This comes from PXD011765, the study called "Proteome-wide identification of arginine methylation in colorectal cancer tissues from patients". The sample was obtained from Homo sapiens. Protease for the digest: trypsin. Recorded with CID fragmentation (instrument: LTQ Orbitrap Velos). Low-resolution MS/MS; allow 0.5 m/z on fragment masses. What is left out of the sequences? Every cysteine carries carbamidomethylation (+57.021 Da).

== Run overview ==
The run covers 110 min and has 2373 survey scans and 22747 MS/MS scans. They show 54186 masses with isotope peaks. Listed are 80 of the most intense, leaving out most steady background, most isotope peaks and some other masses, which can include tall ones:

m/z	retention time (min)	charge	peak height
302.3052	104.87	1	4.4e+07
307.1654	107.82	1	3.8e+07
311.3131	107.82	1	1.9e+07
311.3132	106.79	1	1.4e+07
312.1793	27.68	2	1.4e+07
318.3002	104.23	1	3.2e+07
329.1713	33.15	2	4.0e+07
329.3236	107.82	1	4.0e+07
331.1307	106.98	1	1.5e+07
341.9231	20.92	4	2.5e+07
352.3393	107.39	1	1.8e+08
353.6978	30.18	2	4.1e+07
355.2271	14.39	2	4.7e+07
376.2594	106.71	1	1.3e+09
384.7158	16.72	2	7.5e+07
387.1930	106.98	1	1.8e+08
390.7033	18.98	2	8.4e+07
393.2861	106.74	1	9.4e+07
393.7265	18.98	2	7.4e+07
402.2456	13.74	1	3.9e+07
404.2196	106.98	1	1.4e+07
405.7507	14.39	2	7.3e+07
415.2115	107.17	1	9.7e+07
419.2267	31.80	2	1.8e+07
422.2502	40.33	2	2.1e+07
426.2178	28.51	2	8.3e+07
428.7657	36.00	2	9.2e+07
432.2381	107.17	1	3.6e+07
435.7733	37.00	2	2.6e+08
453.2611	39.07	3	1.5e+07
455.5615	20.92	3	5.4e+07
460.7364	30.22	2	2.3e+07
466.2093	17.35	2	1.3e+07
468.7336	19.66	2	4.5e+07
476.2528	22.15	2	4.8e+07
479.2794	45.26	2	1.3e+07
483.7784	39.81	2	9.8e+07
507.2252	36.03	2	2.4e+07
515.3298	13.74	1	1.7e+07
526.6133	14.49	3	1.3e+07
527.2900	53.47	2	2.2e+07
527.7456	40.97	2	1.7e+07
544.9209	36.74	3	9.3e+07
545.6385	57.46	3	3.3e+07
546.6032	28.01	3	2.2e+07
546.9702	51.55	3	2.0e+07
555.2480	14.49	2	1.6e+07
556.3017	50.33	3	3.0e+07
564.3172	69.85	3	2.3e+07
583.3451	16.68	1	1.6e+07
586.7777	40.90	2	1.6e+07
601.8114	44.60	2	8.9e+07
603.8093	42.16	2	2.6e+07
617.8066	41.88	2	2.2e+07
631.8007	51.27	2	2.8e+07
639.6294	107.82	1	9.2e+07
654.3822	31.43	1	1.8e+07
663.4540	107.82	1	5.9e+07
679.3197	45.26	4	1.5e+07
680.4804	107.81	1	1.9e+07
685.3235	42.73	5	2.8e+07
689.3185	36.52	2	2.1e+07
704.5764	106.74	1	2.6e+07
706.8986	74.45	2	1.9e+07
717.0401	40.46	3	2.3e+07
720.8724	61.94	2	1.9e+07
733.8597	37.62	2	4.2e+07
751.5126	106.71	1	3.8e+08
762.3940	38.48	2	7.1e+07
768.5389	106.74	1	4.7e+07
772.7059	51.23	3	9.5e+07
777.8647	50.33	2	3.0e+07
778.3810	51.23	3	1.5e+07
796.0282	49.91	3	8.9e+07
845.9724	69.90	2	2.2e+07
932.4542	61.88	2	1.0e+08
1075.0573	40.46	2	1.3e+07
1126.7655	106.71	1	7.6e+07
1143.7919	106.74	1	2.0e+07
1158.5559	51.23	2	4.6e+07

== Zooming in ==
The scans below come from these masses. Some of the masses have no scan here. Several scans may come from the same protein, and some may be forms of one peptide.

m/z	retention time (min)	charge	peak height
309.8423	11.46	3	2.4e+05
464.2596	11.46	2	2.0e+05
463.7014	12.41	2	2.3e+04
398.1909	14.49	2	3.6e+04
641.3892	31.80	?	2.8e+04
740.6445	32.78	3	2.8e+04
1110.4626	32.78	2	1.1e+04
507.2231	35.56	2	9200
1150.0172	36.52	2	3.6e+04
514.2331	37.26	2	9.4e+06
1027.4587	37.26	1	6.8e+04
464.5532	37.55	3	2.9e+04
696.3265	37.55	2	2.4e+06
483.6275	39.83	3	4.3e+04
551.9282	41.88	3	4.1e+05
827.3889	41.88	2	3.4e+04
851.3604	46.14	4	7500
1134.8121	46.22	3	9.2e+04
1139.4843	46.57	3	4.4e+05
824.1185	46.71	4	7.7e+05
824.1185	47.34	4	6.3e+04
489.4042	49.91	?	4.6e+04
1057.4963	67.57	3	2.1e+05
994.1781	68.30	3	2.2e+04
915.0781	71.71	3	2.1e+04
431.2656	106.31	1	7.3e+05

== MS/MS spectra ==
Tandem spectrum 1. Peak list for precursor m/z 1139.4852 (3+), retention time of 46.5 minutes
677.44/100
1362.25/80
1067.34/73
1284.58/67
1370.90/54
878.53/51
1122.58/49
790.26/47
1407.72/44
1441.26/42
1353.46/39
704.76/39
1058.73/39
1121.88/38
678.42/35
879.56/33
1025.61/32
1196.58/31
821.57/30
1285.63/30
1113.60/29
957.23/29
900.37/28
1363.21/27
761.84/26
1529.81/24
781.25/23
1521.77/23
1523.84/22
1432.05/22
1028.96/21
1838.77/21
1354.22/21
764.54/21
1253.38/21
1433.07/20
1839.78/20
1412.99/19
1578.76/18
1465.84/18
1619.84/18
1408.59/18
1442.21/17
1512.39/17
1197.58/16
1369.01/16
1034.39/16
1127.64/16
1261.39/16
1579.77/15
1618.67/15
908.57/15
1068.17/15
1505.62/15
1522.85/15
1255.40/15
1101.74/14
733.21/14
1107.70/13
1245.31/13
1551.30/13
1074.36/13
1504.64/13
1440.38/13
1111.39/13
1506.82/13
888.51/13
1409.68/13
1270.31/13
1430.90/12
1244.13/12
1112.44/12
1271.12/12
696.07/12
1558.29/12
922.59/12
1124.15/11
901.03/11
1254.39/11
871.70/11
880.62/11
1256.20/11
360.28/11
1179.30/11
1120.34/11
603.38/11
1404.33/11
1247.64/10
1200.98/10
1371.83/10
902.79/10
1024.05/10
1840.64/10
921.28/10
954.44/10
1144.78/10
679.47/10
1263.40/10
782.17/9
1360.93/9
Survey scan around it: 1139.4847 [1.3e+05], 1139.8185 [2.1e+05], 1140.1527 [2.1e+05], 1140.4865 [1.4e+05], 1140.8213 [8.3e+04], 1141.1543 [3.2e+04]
Possible identities:
* GGSDGYGSGR[Methyl]GFGDGYNGYGGGPGGGNFGGSPGYGGGR[Methyl], probability 80%
Protein: Heterogeneous nuclear ribonucleoproteins A2/B1 (HNRNPA2B1, P22626), if the peptide is right
Identified fragments:
y4	360.28
y7	677.44
y7 isotope	678.42
y16^2	704.76
y8	764.54
y19^2	790.26
y9	821.57
y20^2	871.70
y10	878.53
y10 isotope	879.56
b10	908.57
y22^2	957.23
y11	1025.61
y24^2	1067.34
b25^2	1111.39
y12-NH3	1122.58
y13 or b27^2	1196.58
y28^2	1255.40
b28^2	1270.31
b14	1284.58
b14 isotope	1285.63
y30^2	1369.01
b31^2	1370.90
y16	1407.72
y16 isotope	1408.59
b16	1504.64
b16 isotope	1505.62
y18	1521.77
y18 isotope	1522.85
y19	1578.76
y19 isotope	1579.77
b17	1618.67
b17 isotope	1619.84
b19	1838.77
b19 isotope	1839.78

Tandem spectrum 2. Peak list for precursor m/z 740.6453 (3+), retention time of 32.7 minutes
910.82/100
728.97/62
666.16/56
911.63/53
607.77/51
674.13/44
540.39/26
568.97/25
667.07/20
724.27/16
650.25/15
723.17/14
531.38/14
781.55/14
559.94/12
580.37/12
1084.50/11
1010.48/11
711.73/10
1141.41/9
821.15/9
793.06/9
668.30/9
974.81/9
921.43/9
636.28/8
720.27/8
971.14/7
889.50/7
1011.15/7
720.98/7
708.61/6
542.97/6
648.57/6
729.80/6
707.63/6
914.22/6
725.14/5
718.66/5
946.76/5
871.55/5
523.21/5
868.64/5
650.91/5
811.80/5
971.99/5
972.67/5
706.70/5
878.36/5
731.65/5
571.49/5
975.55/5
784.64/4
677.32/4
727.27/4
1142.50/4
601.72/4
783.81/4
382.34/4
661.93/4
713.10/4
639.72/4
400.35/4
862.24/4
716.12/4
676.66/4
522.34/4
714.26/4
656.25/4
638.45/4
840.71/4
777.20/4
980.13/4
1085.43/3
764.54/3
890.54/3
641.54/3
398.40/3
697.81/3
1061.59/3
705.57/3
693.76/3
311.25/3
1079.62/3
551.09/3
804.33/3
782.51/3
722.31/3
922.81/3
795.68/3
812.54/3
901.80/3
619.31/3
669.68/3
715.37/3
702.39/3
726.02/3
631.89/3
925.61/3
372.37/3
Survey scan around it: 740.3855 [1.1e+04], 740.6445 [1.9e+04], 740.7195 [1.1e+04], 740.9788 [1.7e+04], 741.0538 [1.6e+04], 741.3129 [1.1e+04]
Possible identities:
* NM[Oxidation]GGPYGGGNYGPGGSGGSGGYGGR[Methyl], probability 99%
Protein: Heterogeneous nuclear ribonucleoproteins A2/B1 (HNRNPA2B1, P22626)
Identified fragments:
y13-H2O^2	531.38
y13^2	540.39
y14-H2O^2	559.94
y14^2	568.97
y6	580.37
b6	636.28
y15^2 or y7-NH3	650.25
y8	724.27
y8 isotope	725.14
y9	781.55
y9 isotope	782.51
y19^2	793.06
b19^2	821.15
b10	921.43
y11	925.61
y13	1079.62
b11	1084.50
b11 isotope	1085.43
b12	1141.41
b12 isotope	1142.50

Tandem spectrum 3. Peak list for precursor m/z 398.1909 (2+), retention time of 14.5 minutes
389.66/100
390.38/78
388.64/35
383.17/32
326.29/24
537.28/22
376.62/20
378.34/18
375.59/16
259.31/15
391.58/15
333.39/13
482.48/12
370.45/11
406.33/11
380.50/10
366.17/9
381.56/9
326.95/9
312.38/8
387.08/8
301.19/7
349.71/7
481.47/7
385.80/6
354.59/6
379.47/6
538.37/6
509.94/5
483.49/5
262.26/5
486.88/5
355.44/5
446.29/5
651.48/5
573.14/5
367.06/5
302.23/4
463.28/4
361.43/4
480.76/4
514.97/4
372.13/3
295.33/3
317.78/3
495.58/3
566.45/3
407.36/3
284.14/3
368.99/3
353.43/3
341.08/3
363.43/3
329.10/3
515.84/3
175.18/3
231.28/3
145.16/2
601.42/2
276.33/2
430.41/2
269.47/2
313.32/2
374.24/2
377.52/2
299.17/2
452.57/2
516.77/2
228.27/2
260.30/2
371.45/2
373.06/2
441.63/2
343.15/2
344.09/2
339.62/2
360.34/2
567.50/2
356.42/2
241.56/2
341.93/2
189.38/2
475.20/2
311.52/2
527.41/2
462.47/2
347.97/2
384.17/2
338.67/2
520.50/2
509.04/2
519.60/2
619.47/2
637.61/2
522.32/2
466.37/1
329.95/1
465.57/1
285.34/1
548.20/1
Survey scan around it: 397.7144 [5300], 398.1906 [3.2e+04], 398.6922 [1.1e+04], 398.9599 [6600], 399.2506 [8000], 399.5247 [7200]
Possible identities:
* SGNFGGSR[Methyl], probability 99%
Protein: Heterogeneous nuclear ribonucleoproteins A2/B1 (HNRNPA2B1, P22626)
Identified fragments:
b2	145.16
a3	231.28
b3	259.31
y2	276.33
y6^2	326.29
y3	333.39
a4	378.34
precursor-H2O^2	389.66
y4	390.38
b4	406.33
b4 isotope	407.36
b5-NH3	446.29
b5	463.28
y5	537.28
y5 isotope	538.37
y6	651.48

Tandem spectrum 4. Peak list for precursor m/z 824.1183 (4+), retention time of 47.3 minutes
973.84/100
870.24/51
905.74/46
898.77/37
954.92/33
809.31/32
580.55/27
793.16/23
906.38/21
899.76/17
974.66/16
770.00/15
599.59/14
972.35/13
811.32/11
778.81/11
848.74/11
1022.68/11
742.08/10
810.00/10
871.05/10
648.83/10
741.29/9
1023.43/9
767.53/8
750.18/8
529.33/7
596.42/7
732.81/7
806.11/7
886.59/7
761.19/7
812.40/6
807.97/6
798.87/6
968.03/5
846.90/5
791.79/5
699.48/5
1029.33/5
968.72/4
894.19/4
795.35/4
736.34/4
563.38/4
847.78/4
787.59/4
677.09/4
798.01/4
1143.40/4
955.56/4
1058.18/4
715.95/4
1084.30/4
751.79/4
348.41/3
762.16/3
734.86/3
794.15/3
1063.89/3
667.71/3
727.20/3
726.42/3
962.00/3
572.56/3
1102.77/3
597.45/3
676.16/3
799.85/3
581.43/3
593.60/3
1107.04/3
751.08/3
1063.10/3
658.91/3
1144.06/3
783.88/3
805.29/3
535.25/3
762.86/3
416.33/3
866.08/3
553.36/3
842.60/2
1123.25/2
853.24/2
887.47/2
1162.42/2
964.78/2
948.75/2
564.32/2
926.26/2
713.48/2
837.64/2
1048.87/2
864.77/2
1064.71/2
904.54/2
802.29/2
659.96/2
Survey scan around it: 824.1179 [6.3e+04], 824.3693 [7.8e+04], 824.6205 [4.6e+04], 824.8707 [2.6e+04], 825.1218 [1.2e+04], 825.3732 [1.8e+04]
Possible identities: no peptide assigned

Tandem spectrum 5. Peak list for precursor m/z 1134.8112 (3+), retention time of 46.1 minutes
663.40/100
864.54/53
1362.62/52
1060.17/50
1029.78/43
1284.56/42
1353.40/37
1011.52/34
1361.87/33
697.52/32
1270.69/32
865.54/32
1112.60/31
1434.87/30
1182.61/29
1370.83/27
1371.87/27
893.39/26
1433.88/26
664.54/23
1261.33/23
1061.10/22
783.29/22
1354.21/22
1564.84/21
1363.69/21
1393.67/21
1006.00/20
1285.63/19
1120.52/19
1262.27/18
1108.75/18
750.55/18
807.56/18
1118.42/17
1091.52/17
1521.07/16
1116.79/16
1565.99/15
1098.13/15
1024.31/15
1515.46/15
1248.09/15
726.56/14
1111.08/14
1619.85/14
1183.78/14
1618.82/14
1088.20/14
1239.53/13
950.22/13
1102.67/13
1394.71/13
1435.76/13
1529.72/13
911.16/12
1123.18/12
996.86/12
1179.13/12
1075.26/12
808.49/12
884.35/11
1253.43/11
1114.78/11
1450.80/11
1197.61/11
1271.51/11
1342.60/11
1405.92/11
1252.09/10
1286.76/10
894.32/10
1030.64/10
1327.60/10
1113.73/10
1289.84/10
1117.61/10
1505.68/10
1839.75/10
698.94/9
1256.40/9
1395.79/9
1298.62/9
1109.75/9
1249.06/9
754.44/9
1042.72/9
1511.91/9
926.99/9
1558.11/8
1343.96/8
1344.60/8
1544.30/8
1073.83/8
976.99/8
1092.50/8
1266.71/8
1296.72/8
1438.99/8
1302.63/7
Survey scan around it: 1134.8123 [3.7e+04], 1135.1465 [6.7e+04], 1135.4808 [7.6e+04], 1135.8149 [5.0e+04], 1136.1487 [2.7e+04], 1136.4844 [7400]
Possible identities:
* GGSDGYGSGR[Methyl]GFGDGYNGYGGGPGGGNFGGSPGYGGGR, probability 99%
Protein: Heterogeneous nuclear ribonucleoproteins A2/B1 (HNRNPA2B1, P22626)
Identified fragments:
y7	663.40
y7 isotope	664.54
y16^2	697.52
y8	750.55
y18^2	754.44
y9	807.56
y9 isotope	808.49
y10 or y20^2	864.54
y22^2	950.22
b21^2	976.99
y11	1011.52
y34^3	1029.78
y24^2	1060.17
b25^2	1111.08
b12	1112.60
b12 isotope	1113.73
y13	1182.61
y13 isotope	1183.78
y14	1239.53
y28^2	1248.09
b14-H2O	1266.71
b14	1284.56
b14 isotope	1285.63
y15	1296.72
b29^2	1298.62
y30^2	1361.87
b31^2	1370.83
y16	1393.67
y16 isotope	1394.71
y32^2	1433.88
y17	1450.80
y33^2	1515.46
y19	1564.84
y19 isotope	1565.99
b17	1618.82
b17 isotope	1619.85

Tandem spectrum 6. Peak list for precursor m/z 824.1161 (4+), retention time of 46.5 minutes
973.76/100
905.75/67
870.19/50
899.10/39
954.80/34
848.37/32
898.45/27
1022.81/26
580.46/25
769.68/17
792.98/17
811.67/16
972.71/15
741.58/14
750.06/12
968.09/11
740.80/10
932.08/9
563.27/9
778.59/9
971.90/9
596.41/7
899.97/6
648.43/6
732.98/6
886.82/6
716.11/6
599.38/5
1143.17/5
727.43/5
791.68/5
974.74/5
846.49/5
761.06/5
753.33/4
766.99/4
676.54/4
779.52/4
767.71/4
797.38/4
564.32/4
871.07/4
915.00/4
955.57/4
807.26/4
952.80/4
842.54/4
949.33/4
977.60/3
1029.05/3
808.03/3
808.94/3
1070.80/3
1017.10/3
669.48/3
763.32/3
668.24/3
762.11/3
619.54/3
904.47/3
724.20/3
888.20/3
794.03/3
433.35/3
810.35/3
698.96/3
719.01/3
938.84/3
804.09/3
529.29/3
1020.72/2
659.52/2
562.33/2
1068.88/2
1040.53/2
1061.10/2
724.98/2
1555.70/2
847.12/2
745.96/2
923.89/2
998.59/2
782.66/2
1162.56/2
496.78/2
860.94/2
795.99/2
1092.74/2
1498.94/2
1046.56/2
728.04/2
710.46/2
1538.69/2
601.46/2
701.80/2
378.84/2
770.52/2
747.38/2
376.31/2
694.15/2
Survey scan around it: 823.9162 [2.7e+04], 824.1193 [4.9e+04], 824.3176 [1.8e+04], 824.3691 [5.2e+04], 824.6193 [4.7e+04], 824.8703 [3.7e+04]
Possible identities: no confident match

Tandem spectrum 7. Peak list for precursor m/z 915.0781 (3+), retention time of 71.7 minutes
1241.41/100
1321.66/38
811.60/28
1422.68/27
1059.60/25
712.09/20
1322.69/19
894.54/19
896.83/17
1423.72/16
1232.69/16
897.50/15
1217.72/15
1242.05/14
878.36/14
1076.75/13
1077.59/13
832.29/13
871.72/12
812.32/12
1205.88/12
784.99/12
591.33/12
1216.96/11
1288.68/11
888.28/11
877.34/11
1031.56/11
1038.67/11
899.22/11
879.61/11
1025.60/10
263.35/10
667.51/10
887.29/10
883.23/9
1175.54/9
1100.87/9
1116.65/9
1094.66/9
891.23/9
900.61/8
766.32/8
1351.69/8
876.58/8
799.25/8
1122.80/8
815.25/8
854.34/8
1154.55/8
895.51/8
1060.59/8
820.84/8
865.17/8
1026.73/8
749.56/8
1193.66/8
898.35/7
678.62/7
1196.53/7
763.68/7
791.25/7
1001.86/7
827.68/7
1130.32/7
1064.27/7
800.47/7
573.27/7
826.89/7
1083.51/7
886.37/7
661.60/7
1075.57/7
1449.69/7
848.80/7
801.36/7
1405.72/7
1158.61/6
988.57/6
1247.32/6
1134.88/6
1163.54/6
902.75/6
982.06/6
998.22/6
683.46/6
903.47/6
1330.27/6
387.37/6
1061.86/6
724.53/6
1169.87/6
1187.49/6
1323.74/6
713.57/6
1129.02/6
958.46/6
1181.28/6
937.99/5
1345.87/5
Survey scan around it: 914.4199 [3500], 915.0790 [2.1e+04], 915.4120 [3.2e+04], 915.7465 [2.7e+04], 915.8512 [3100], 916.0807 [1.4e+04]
Possible identities:
* EFQDAPYNEVTGAPAQFEGTEQAPF, probability 90%
Protein: Death-inducer obliterator 1 (DIDO1, Q9BTC0)
Identified fragments:
y5 or b5	591.33
b12-H2O^2	667.51
b13^2	712.09
y8	878.36
y9	1025.60
b10-H2O	1175.54
b10	1193.66
b22-H2O^2	1196.53
b22^2	1205.88
b23^2	1241.41
y12	1321.66
y12 isotope	1322.69
b12	1351.69
b13	1422.68
b13 isotope	1423.72
y14	1449.69

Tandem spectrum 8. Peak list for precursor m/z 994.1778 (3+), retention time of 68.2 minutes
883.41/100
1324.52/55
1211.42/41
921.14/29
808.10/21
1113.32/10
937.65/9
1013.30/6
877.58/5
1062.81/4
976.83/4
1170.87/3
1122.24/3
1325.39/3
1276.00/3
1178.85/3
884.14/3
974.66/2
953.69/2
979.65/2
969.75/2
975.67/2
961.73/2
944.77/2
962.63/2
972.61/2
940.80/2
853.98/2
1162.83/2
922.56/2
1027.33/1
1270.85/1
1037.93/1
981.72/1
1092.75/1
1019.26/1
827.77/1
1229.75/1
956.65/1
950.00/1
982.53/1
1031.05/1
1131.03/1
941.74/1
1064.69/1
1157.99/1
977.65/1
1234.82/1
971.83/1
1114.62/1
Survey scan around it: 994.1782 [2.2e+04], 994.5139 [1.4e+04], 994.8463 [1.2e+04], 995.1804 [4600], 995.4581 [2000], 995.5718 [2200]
Possible identities:
* GYLPEPVTVTW[Dioxidation]NSGTLTNGVRTFPSVR, probability 25%
Identified fragments:
y22^3	808.10
y24^3	883.41
y25^3	921.14
y18^2	1013.30
y19^2	1062.81
y20^2	1113.32
y22^2	1211.42
y23^2	1276.00
y24^2	1324.52

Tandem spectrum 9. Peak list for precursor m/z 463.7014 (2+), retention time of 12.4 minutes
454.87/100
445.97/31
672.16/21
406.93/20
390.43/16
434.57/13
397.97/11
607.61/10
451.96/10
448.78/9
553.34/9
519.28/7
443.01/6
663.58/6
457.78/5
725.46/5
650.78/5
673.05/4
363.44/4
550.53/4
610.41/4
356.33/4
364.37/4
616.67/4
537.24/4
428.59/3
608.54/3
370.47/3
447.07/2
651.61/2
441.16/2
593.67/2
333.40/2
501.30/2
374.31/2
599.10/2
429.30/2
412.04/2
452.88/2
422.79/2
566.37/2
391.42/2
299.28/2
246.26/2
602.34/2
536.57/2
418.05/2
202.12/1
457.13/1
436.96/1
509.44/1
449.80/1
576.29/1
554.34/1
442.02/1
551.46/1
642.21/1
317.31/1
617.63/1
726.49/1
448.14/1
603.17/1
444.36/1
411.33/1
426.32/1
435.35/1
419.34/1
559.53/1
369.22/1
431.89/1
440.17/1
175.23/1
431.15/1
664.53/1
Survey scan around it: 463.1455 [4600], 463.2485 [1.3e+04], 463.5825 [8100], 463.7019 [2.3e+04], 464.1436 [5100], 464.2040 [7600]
Possible identities:
* GGSDGYGSGR[Methyl], probability 99%
Protein: Heterogeneous nuclear ribonucleoproteins A2/B1 (HNRNPA2B1, P22626)
Identified fragments:
y3	333.40
b5-H2O	356.33
y7^2	363.44
b5	374.31
y4	390.43
y4 isotope	391.42
y8-H2O^2	397.97
y8^2	406.93
precursor-H2O^2	454.87
b6-H2O	519.28
b6	537.24
y5	553.34
y5 isotope	554.34
y6	610.41
y7	725.46
y7 isotope	726.49

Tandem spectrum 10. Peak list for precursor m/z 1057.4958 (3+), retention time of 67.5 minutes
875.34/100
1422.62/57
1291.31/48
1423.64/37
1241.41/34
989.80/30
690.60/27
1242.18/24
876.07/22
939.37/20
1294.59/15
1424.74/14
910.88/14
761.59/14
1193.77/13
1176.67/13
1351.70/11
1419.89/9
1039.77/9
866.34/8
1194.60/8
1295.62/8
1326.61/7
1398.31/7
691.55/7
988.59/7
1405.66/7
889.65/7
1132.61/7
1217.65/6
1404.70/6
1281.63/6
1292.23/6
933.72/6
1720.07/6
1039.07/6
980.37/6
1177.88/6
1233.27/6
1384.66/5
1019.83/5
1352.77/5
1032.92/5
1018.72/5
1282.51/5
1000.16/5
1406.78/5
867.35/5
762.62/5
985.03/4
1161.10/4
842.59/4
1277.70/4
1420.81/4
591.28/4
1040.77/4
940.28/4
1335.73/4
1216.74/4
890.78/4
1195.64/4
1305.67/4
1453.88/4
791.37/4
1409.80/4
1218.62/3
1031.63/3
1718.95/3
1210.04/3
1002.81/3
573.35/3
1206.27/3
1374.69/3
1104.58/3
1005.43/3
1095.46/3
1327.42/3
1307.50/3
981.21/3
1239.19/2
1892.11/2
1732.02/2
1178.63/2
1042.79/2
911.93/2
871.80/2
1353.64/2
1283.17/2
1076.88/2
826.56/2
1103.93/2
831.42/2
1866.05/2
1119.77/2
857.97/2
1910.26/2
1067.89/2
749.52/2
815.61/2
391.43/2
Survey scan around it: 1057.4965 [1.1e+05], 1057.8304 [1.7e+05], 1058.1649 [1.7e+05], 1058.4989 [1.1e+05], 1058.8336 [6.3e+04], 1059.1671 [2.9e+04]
Relative to scan 7, the neutral mass is about 427.25 Da heavier. Recurring here: scan 7's b10, b12, b13 and b23^2. Shifted by that mass, divided by the ion's charge: scan 7's b22^2 to 1419.89 (b26^2 here), y8 to 1305.67 (y12 here).
Possible identities:
* EFQDAPYNEVTGAPAQFEGTEQAPFLGSR[Methyl], probability 99%
Protein: Death-inducer obliterator 1 (DIDO1, Q9BTC0)
Identified fragments:
b5-H2O	573.35
b5	591.28
y6	690.60
y6 isotope	691.55
y7	761.59
y7 isotope	762.62
y15^2	826.56
y16-H2O^2 or y16-NH3^2	866.34
y16^2	875.34
y8	889.65
y8 isotope	890.78
y17^2	910.88
b17^2	933.72
y18^2	939.37
y19^2	989.80
y9	1018.72
y10	1119.77
y11	1176.67
b10	1193.77
b10 isotope	1194.60
b23^2	1241.41
b11-NH3	1277.70
b11	1294.59
b11 isotope	1295.62
y12	1305.67
b12	1351.70
b12 isotope	1352.77
b13-H2O	1404.70
b13-NH3	1405.66
b13-NH3 isotope	1406.78
b26^2	1419.89
b13	1422.62
b13 isotope	1423.64
b16	1718.95
b17	1866.05

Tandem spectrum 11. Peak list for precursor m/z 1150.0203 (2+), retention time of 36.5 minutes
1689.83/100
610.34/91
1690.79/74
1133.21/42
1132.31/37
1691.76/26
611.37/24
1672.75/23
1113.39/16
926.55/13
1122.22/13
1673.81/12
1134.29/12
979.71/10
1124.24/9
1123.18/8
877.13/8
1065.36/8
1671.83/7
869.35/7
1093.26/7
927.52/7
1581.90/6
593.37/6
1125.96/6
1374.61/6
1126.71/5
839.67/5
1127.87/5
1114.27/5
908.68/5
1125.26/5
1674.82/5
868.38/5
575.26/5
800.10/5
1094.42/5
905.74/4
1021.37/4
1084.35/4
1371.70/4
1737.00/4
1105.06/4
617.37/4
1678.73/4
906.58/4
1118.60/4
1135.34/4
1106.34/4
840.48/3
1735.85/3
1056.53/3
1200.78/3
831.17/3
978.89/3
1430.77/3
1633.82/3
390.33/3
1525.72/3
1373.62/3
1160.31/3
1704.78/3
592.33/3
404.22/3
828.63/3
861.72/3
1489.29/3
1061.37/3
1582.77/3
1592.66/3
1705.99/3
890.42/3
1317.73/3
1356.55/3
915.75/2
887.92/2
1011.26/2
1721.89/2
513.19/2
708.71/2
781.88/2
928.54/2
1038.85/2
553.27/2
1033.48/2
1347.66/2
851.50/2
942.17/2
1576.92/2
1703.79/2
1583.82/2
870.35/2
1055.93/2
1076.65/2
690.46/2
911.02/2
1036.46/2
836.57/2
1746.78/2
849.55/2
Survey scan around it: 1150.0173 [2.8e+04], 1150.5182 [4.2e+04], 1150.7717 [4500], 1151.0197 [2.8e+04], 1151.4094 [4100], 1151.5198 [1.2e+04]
Relative to scan 9, this peptide measures about 1372.64 Da heavier. The peaks in common include scan 9's y4, y5 and y6. Moved by the same mass: that scan's b5 to 1746.78 (b20 here).
Possible identities:
* GGGGNFGPGPGSNFR[Methyl]GGSDGYGSGR[Methyl], probability 80%
Protein: Heterogeneous nuclear ribonucleoproteins A2/B1 (HNRNPA2B1, P22626), if the peptide is right
Identified fragments:
y4	390.33
y5	553.27
y6-H2O	592.33
y6-NH3	593.37
y6	610.34
y6 isotope	611.37
y9-H2O	851.50
y9	869.35
y9 isotope	870.35
y10	926.55
y10 isotope	927.52
b13	1056.53
b15	1373.62
b16	1430.77
b19-H2O	1671.83
b19-NH3	1672.75
b19-NH3 isotope	1673.81
b19	1689.83
b19 isotope	1690.79
y18-NH3	1735.85
y18-NH3 isotope	1737.00
b20	1746.78

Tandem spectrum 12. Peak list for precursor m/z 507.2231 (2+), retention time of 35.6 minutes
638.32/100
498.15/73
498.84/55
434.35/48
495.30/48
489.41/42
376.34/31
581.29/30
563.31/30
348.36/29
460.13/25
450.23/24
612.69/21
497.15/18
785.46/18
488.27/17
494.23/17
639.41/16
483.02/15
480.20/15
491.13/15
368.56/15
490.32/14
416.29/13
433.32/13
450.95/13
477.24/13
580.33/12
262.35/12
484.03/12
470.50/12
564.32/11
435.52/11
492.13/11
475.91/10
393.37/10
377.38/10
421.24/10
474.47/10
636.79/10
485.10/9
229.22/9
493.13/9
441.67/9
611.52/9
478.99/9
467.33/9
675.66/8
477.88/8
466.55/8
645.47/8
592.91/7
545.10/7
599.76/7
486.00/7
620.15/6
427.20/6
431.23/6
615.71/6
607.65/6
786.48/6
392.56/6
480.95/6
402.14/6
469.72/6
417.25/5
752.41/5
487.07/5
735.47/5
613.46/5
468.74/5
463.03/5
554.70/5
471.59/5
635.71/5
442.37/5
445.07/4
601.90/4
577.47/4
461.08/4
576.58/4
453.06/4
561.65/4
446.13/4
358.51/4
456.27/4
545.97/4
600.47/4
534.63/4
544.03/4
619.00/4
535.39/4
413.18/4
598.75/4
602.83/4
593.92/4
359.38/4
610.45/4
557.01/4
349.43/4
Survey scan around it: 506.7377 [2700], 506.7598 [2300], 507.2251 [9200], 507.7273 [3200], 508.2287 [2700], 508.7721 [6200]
Possible identities:
* GGNFGFGDSR, probability 99%
Protein: Heterogeneous nuclear ribonucleoproteins A2/B1 (HNRNPA2B1, P22626)
Identified fragments:
b3	229.22
y2	262.35
a4	348.36
b4	376.34
y7^2	393.37
b5-NH3 or y4-H2O	416.29
b5	433.32
y4	434.35
y4 isotope	435.52
y9^2	478.99
precursor-H2O^2	498.15
b6-NH3 or y5-H2O	563.31
b6	580.33
y5	581.29
y6	638.32
y6 isotope	639.41
b8-NH3	735.47
b8	752.41
y7	785.46
y7 isotope	786.48

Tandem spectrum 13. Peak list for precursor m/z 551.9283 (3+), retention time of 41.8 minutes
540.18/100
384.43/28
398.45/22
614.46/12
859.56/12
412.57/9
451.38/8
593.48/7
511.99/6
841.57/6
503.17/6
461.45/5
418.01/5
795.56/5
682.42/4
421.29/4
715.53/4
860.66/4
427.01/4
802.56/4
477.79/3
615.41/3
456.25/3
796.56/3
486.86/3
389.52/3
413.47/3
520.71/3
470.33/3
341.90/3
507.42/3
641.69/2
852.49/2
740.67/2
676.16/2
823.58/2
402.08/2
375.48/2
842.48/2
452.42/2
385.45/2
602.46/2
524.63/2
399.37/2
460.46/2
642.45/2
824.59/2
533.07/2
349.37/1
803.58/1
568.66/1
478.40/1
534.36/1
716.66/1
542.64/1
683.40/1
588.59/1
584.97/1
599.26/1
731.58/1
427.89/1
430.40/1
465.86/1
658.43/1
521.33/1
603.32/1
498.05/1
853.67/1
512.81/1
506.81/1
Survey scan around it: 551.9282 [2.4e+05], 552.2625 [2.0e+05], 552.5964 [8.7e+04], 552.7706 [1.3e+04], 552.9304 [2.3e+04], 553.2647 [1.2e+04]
Possible identities:
* SM[Oxidation]R[Methyl]GGYIGSTYFER, probability 99%
Protein: NEDD8-conjugating enzyme Ubc12 (UBE2M, P61081)
Identified fragments:
b7^2	398.45
b8^2	427.01
y3	451.38
y3 isotope	452.42
b9^2	470.33
y8^2	486.86
y4	614.46
y4 isotope	615.41
b6	682.42
b6 isotope	683.40
y5	715.53
y5 isotope	716.66
b13^2	740.67
b7	795.56
b7 isotope	796.56
y6	802.56
y6 isotope	803.58
y7-H2O	841.57
y7-H2O isotope	842.48
b8	852.49
b8 isotope	853.67
y7	859.56
y7 isotope	860.66

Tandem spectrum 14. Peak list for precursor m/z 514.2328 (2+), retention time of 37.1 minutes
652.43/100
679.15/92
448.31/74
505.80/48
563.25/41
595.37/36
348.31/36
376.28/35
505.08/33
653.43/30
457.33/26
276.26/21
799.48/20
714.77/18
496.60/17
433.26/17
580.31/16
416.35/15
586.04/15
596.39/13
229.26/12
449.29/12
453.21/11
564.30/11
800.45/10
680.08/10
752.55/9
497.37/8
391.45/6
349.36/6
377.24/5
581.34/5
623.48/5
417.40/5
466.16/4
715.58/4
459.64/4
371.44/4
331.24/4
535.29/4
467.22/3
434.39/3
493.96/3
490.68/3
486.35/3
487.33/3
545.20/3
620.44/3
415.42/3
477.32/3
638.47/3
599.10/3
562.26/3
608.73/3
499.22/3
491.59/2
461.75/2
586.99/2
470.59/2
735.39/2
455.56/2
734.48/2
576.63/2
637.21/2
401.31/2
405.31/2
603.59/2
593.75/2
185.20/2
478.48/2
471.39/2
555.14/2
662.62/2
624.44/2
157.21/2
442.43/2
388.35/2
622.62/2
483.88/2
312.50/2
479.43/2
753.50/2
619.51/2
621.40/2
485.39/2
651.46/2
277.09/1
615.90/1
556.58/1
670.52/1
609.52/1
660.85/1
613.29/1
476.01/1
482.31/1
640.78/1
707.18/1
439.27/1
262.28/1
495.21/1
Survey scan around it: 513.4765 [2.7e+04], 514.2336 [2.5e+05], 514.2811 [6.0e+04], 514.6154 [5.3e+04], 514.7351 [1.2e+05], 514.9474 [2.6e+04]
Against scan 12, this peptide measures about 14.02 Da heavier. Shared peaks include scan 12's b3, b4, b5 and b6. Moved by the same mass: that scan's y2 to 276.26, y4 to 448.31, y5 to 595.37, y6 to 652.43, y7 to 799.48.
Possible identities:
* GGNFGFGDSR[Methyl], probability 99%
Protein: Heterogeneous nuclear ribonucleoproteins A2/B1 (HNRNPA2B1, P22626)
Identified fragments:
b3	229.26
y2	276.26
b4	376.28
b4 isotope	377.24
a5	405.31
b5	433.26
b5 isotope	434.39
y4	448.31
y4 isotope	449.29
y8^2	457.33
precursor-H2O^2	505.08
b6-H2O	562.26
b6	580.31
b6 isotope	581.34
y5	595.37
y5 isotope	596.39
y6	652.43
y6 isotope	653.43
b8-NH3	735.39
y7	799.48
y7 isotope	800.45

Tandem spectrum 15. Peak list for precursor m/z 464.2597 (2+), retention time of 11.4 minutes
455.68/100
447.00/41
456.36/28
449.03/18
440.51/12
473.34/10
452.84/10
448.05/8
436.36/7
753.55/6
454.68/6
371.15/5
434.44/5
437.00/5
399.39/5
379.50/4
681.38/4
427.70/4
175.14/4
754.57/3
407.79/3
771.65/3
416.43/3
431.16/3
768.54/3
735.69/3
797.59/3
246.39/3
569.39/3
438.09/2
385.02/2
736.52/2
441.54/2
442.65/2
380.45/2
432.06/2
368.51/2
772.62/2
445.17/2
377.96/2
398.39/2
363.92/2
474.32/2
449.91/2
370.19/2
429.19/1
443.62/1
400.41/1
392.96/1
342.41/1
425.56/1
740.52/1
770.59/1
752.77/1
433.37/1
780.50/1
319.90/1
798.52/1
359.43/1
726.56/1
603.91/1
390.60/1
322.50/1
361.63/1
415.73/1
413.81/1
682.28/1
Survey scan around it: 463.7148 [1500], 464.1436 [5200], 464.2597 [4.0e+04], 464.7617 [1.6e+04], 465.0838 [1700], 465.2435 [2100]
Possible identities:
* LGGGR[Methyl]GGPSR, probability 85%
Protein: Zinc finger protein 428 (ZNF428, Q96B54)
Identified fragments:
y1	175.14
y8^2	379.50
y4	416.43
precursor-H2O^2	455.68
y5	473.34
y5 isotope	474.32
b7	569.39
b9	753.55
b9 isotope	754.57
y9-NH3	797.59
y9-NH3 isotope	798.52

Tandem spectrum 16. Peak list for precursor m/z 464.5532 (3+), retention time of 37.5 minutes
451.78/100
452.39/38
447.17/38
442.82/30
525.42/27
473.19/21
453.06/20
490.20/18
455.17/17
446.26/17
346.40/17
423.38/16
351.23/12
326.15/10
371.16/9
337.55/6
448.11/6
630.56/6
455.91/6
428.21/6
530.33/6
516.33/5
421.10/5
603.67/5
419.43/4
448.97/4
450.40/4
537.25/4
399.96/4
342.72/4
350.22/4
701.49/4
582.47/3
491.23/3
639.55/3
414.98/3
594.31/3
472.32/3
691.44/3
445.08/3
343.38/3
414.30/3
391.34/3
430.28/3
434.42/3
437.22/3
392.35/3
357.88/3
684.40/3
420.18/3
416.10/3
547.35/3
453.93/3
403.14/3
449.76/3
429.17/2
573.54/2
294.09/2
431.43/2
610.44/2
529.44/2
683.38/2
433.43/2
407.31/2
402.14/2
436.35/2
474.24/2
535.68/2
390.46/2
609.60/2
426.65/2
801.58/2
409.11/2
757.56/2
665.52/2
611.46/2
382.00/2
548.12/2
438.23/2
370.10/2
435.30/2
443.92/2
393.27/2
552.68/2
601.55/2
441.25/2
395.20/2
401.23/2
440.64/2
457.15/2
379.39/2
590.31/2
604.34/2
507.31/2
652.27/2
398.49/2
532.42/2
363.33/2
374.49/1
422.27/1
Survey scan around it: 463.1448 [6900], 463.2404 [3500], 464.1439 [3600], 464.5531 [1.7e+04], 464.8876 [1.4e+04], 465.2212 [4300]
Possible identities:
* GGGGNFGPGPGSNFR[Methyl], probability 99%
Protein: Heterogeneous nuclear ribonucleoproteins A2/B1 (HNRNPA2B1, P22626)
Identified fragments:
b5-NH3	326.15
y6^2	346.40
b9^2	351.23
y8^2	423.38
y9-H2O^2	442.82
y9^2	451.78
b6-NH3	473.19
b6-NH3 isotope	474.24
b6	490.20
b6 isotope	491.23
y10^2	525.42
y4	537.25
b7	547.35
y5	594.31
y6	691.44

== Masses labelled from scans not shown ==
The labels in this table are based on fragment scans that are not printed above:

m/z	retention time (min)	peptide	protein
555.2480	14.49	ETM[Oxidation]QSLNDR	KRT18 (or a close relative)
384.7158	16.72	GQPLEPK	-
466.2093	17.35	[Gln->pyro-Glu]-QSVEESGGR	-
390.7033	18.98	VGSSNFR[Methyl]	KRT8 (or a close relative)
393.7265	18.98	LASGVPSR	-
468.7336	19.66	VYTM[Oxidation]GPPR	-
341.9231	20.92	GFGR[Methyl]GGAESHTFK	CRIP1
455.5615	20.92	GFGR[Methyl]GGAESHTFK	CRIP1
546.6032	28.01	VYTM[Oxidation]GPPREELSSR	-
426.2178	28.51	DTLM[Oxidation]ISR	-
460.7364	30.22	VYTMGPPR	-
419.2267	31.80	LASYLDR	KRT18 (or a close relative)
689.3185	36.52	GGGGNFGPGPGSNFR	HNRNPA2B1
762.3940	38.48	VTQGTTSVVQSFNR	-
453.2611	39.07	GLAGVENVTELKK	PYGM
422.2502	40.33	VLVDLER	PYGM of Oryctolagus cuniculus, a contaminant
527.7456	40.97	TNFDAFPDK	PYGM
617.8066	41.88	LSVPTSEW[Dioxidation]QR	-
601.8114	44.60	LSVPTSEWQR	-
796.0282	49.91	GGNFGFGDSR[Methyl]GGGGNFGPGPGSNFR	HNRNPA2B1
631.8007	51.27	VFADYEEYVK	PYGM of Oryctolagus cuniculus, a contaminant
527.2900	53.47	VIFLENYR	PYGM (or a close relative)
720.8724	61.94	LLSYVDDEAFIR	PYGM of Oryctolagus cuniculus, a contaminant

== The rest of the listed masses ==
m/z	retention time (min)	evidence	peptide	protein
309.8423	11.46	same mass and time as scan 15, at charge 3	LGGGR[Methyl]GGPSR	ZNF428
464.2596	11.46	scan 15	LGGGR[Methyl]GGPSR	ZNF428
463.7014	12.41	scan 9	GGSDGYGSGR[Methyl]	HNRNPA2B1
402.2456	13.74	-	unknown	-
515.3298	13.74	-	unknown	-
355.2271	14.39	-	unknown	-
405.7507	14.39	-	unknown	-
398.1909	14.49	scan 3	SGNFGGSR[Methyl]	HNRNPA2B1
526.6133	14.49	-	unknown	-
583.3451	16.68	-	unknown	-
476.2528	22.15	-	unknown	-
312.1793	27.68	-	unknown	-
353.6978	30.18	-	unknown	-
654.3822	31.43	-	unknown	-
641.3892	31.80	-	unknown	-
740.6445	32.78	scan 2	NM[Oxidation]GGPYGGGNYGPGGSGGSGGYGGR[Methyl]	HNRNPA2B1
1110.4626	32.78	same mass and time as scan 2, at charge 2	NM[Oxidation]GGPYGGGNYGPGGSGGSGGYGGR[Methyl]	HNRNPA2B1
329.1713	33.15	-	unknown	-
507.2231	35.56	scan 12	GGNFGFGDSR	HNRNPA2B1
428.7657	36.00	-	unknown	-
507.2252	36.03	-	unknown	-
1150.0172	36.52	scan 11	GGGGNFGPGPGSNFR[Methyl]GGSDGYGSGR[Methyl] (uncertain)	HNRNPA2B1, if the peptide is right
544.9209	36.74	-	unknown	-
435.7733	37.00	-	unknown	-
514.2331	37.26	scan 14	GGNFGFGDSR[Methyl]	HNRNPA2B1
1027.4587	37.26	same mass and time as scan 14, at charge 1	GGNFGFGDSR[Methyl]	HNRNPA2B1
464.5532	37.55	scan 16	GGGGNFGPGPGSNFR[Methyl]	HNRNPA2B1
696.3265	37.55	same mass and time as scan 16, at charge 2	GGGGNFGPGPGSNFR[Methyl]	HNRNPA2B1
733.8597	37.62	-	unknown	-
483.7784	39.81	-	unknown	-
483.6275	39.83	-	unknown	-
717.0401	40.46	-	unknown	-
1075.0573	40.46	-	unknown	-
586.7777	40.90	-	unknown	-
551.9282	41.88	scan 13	SM[Oxidation]R[Methyl]GGYIGSTYFER	UBE2M
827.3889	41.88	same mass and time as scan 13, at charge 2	SM[Oxidation]R[Methyl]GGYIGSTYFER	UBE2M
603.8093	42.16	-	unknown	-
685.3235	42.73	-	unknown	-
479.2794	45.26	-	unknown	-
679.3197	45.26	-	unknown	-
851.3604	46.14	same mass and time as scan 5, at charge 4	GGSDGYGSGR[Methyl]GFGDGYNGYGGGPGGGNFGGSPGYGGGR	HNRNPA2B1
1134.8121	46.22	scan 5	GGSDGYGSGR[Methyl]GFGDGYNGYGGGPGGGNFGGSPGYGGGR	HNRNPA2B1
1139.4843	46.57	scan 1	GGSDGYGSGR[Methyl]GFGDGYNGYGGGPGGGNFGGSPGYGGGR[Methyl] (uncertain)	HNRNPA2B1, if the peptide is right
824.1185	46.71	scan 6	unknown	-
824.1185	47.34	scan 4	unknown	-
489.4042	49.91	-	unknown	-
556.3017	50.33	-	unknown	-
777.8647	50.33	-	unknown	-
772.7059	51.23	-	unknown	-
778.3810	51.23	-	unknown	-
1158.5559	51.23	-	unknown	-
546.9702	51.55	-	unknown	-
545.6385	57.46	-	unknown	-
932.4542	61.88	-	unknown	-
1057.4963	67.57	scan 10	EFQDAPYNEVTGAPAQFEGTEQAPFLGSR[Methyl]	DIDO1
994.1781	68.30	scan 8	GYLPEPVTVTW[Dioxidation]NSGTLTNGVRTFPSVR (only a guess)	-
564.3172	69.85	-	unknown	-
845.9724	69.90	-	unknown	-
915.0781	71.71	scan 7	EFQDAPYNEVTGAPAQFEGTEQAPF	DIDO1
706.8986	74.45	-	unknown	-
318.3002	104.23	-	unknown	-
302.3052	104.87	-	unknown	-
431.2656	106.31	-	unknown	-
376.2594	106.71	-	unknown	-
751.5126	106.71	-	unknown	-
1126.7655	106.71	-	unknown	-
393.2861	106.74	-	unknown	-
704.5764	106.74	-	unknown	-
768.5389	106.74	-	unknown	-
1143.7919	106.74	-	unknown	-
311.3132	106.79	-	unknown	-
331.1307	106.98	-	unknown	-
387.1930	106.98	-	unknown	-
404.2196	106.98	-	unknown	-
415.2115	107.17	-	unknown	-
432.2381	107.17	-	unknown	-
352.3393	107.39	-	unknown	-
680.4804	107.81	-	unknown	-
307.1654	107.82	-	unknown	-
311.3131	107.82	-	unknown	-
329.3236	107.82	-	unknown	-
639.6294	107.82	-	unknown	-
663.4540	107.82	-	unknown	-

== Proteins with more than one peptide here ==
- Scans 2, 3, 5, 9, 12, 14 and 16: 6 peptides of Heterogeneous nuclear ribonucleoproteins A2/B1 (HNRNPA2B1, P22626). These scans cover residues 204-266 and 318-350 of its 353 residues. Scans 1 and 11 may belong here too.
- Scans 7 and 10: 2 peptides of Death-inducer obliterator 1 (DIDO1, Q9BTC0). These scans cover residues 1854-1882 of its 2240 residues.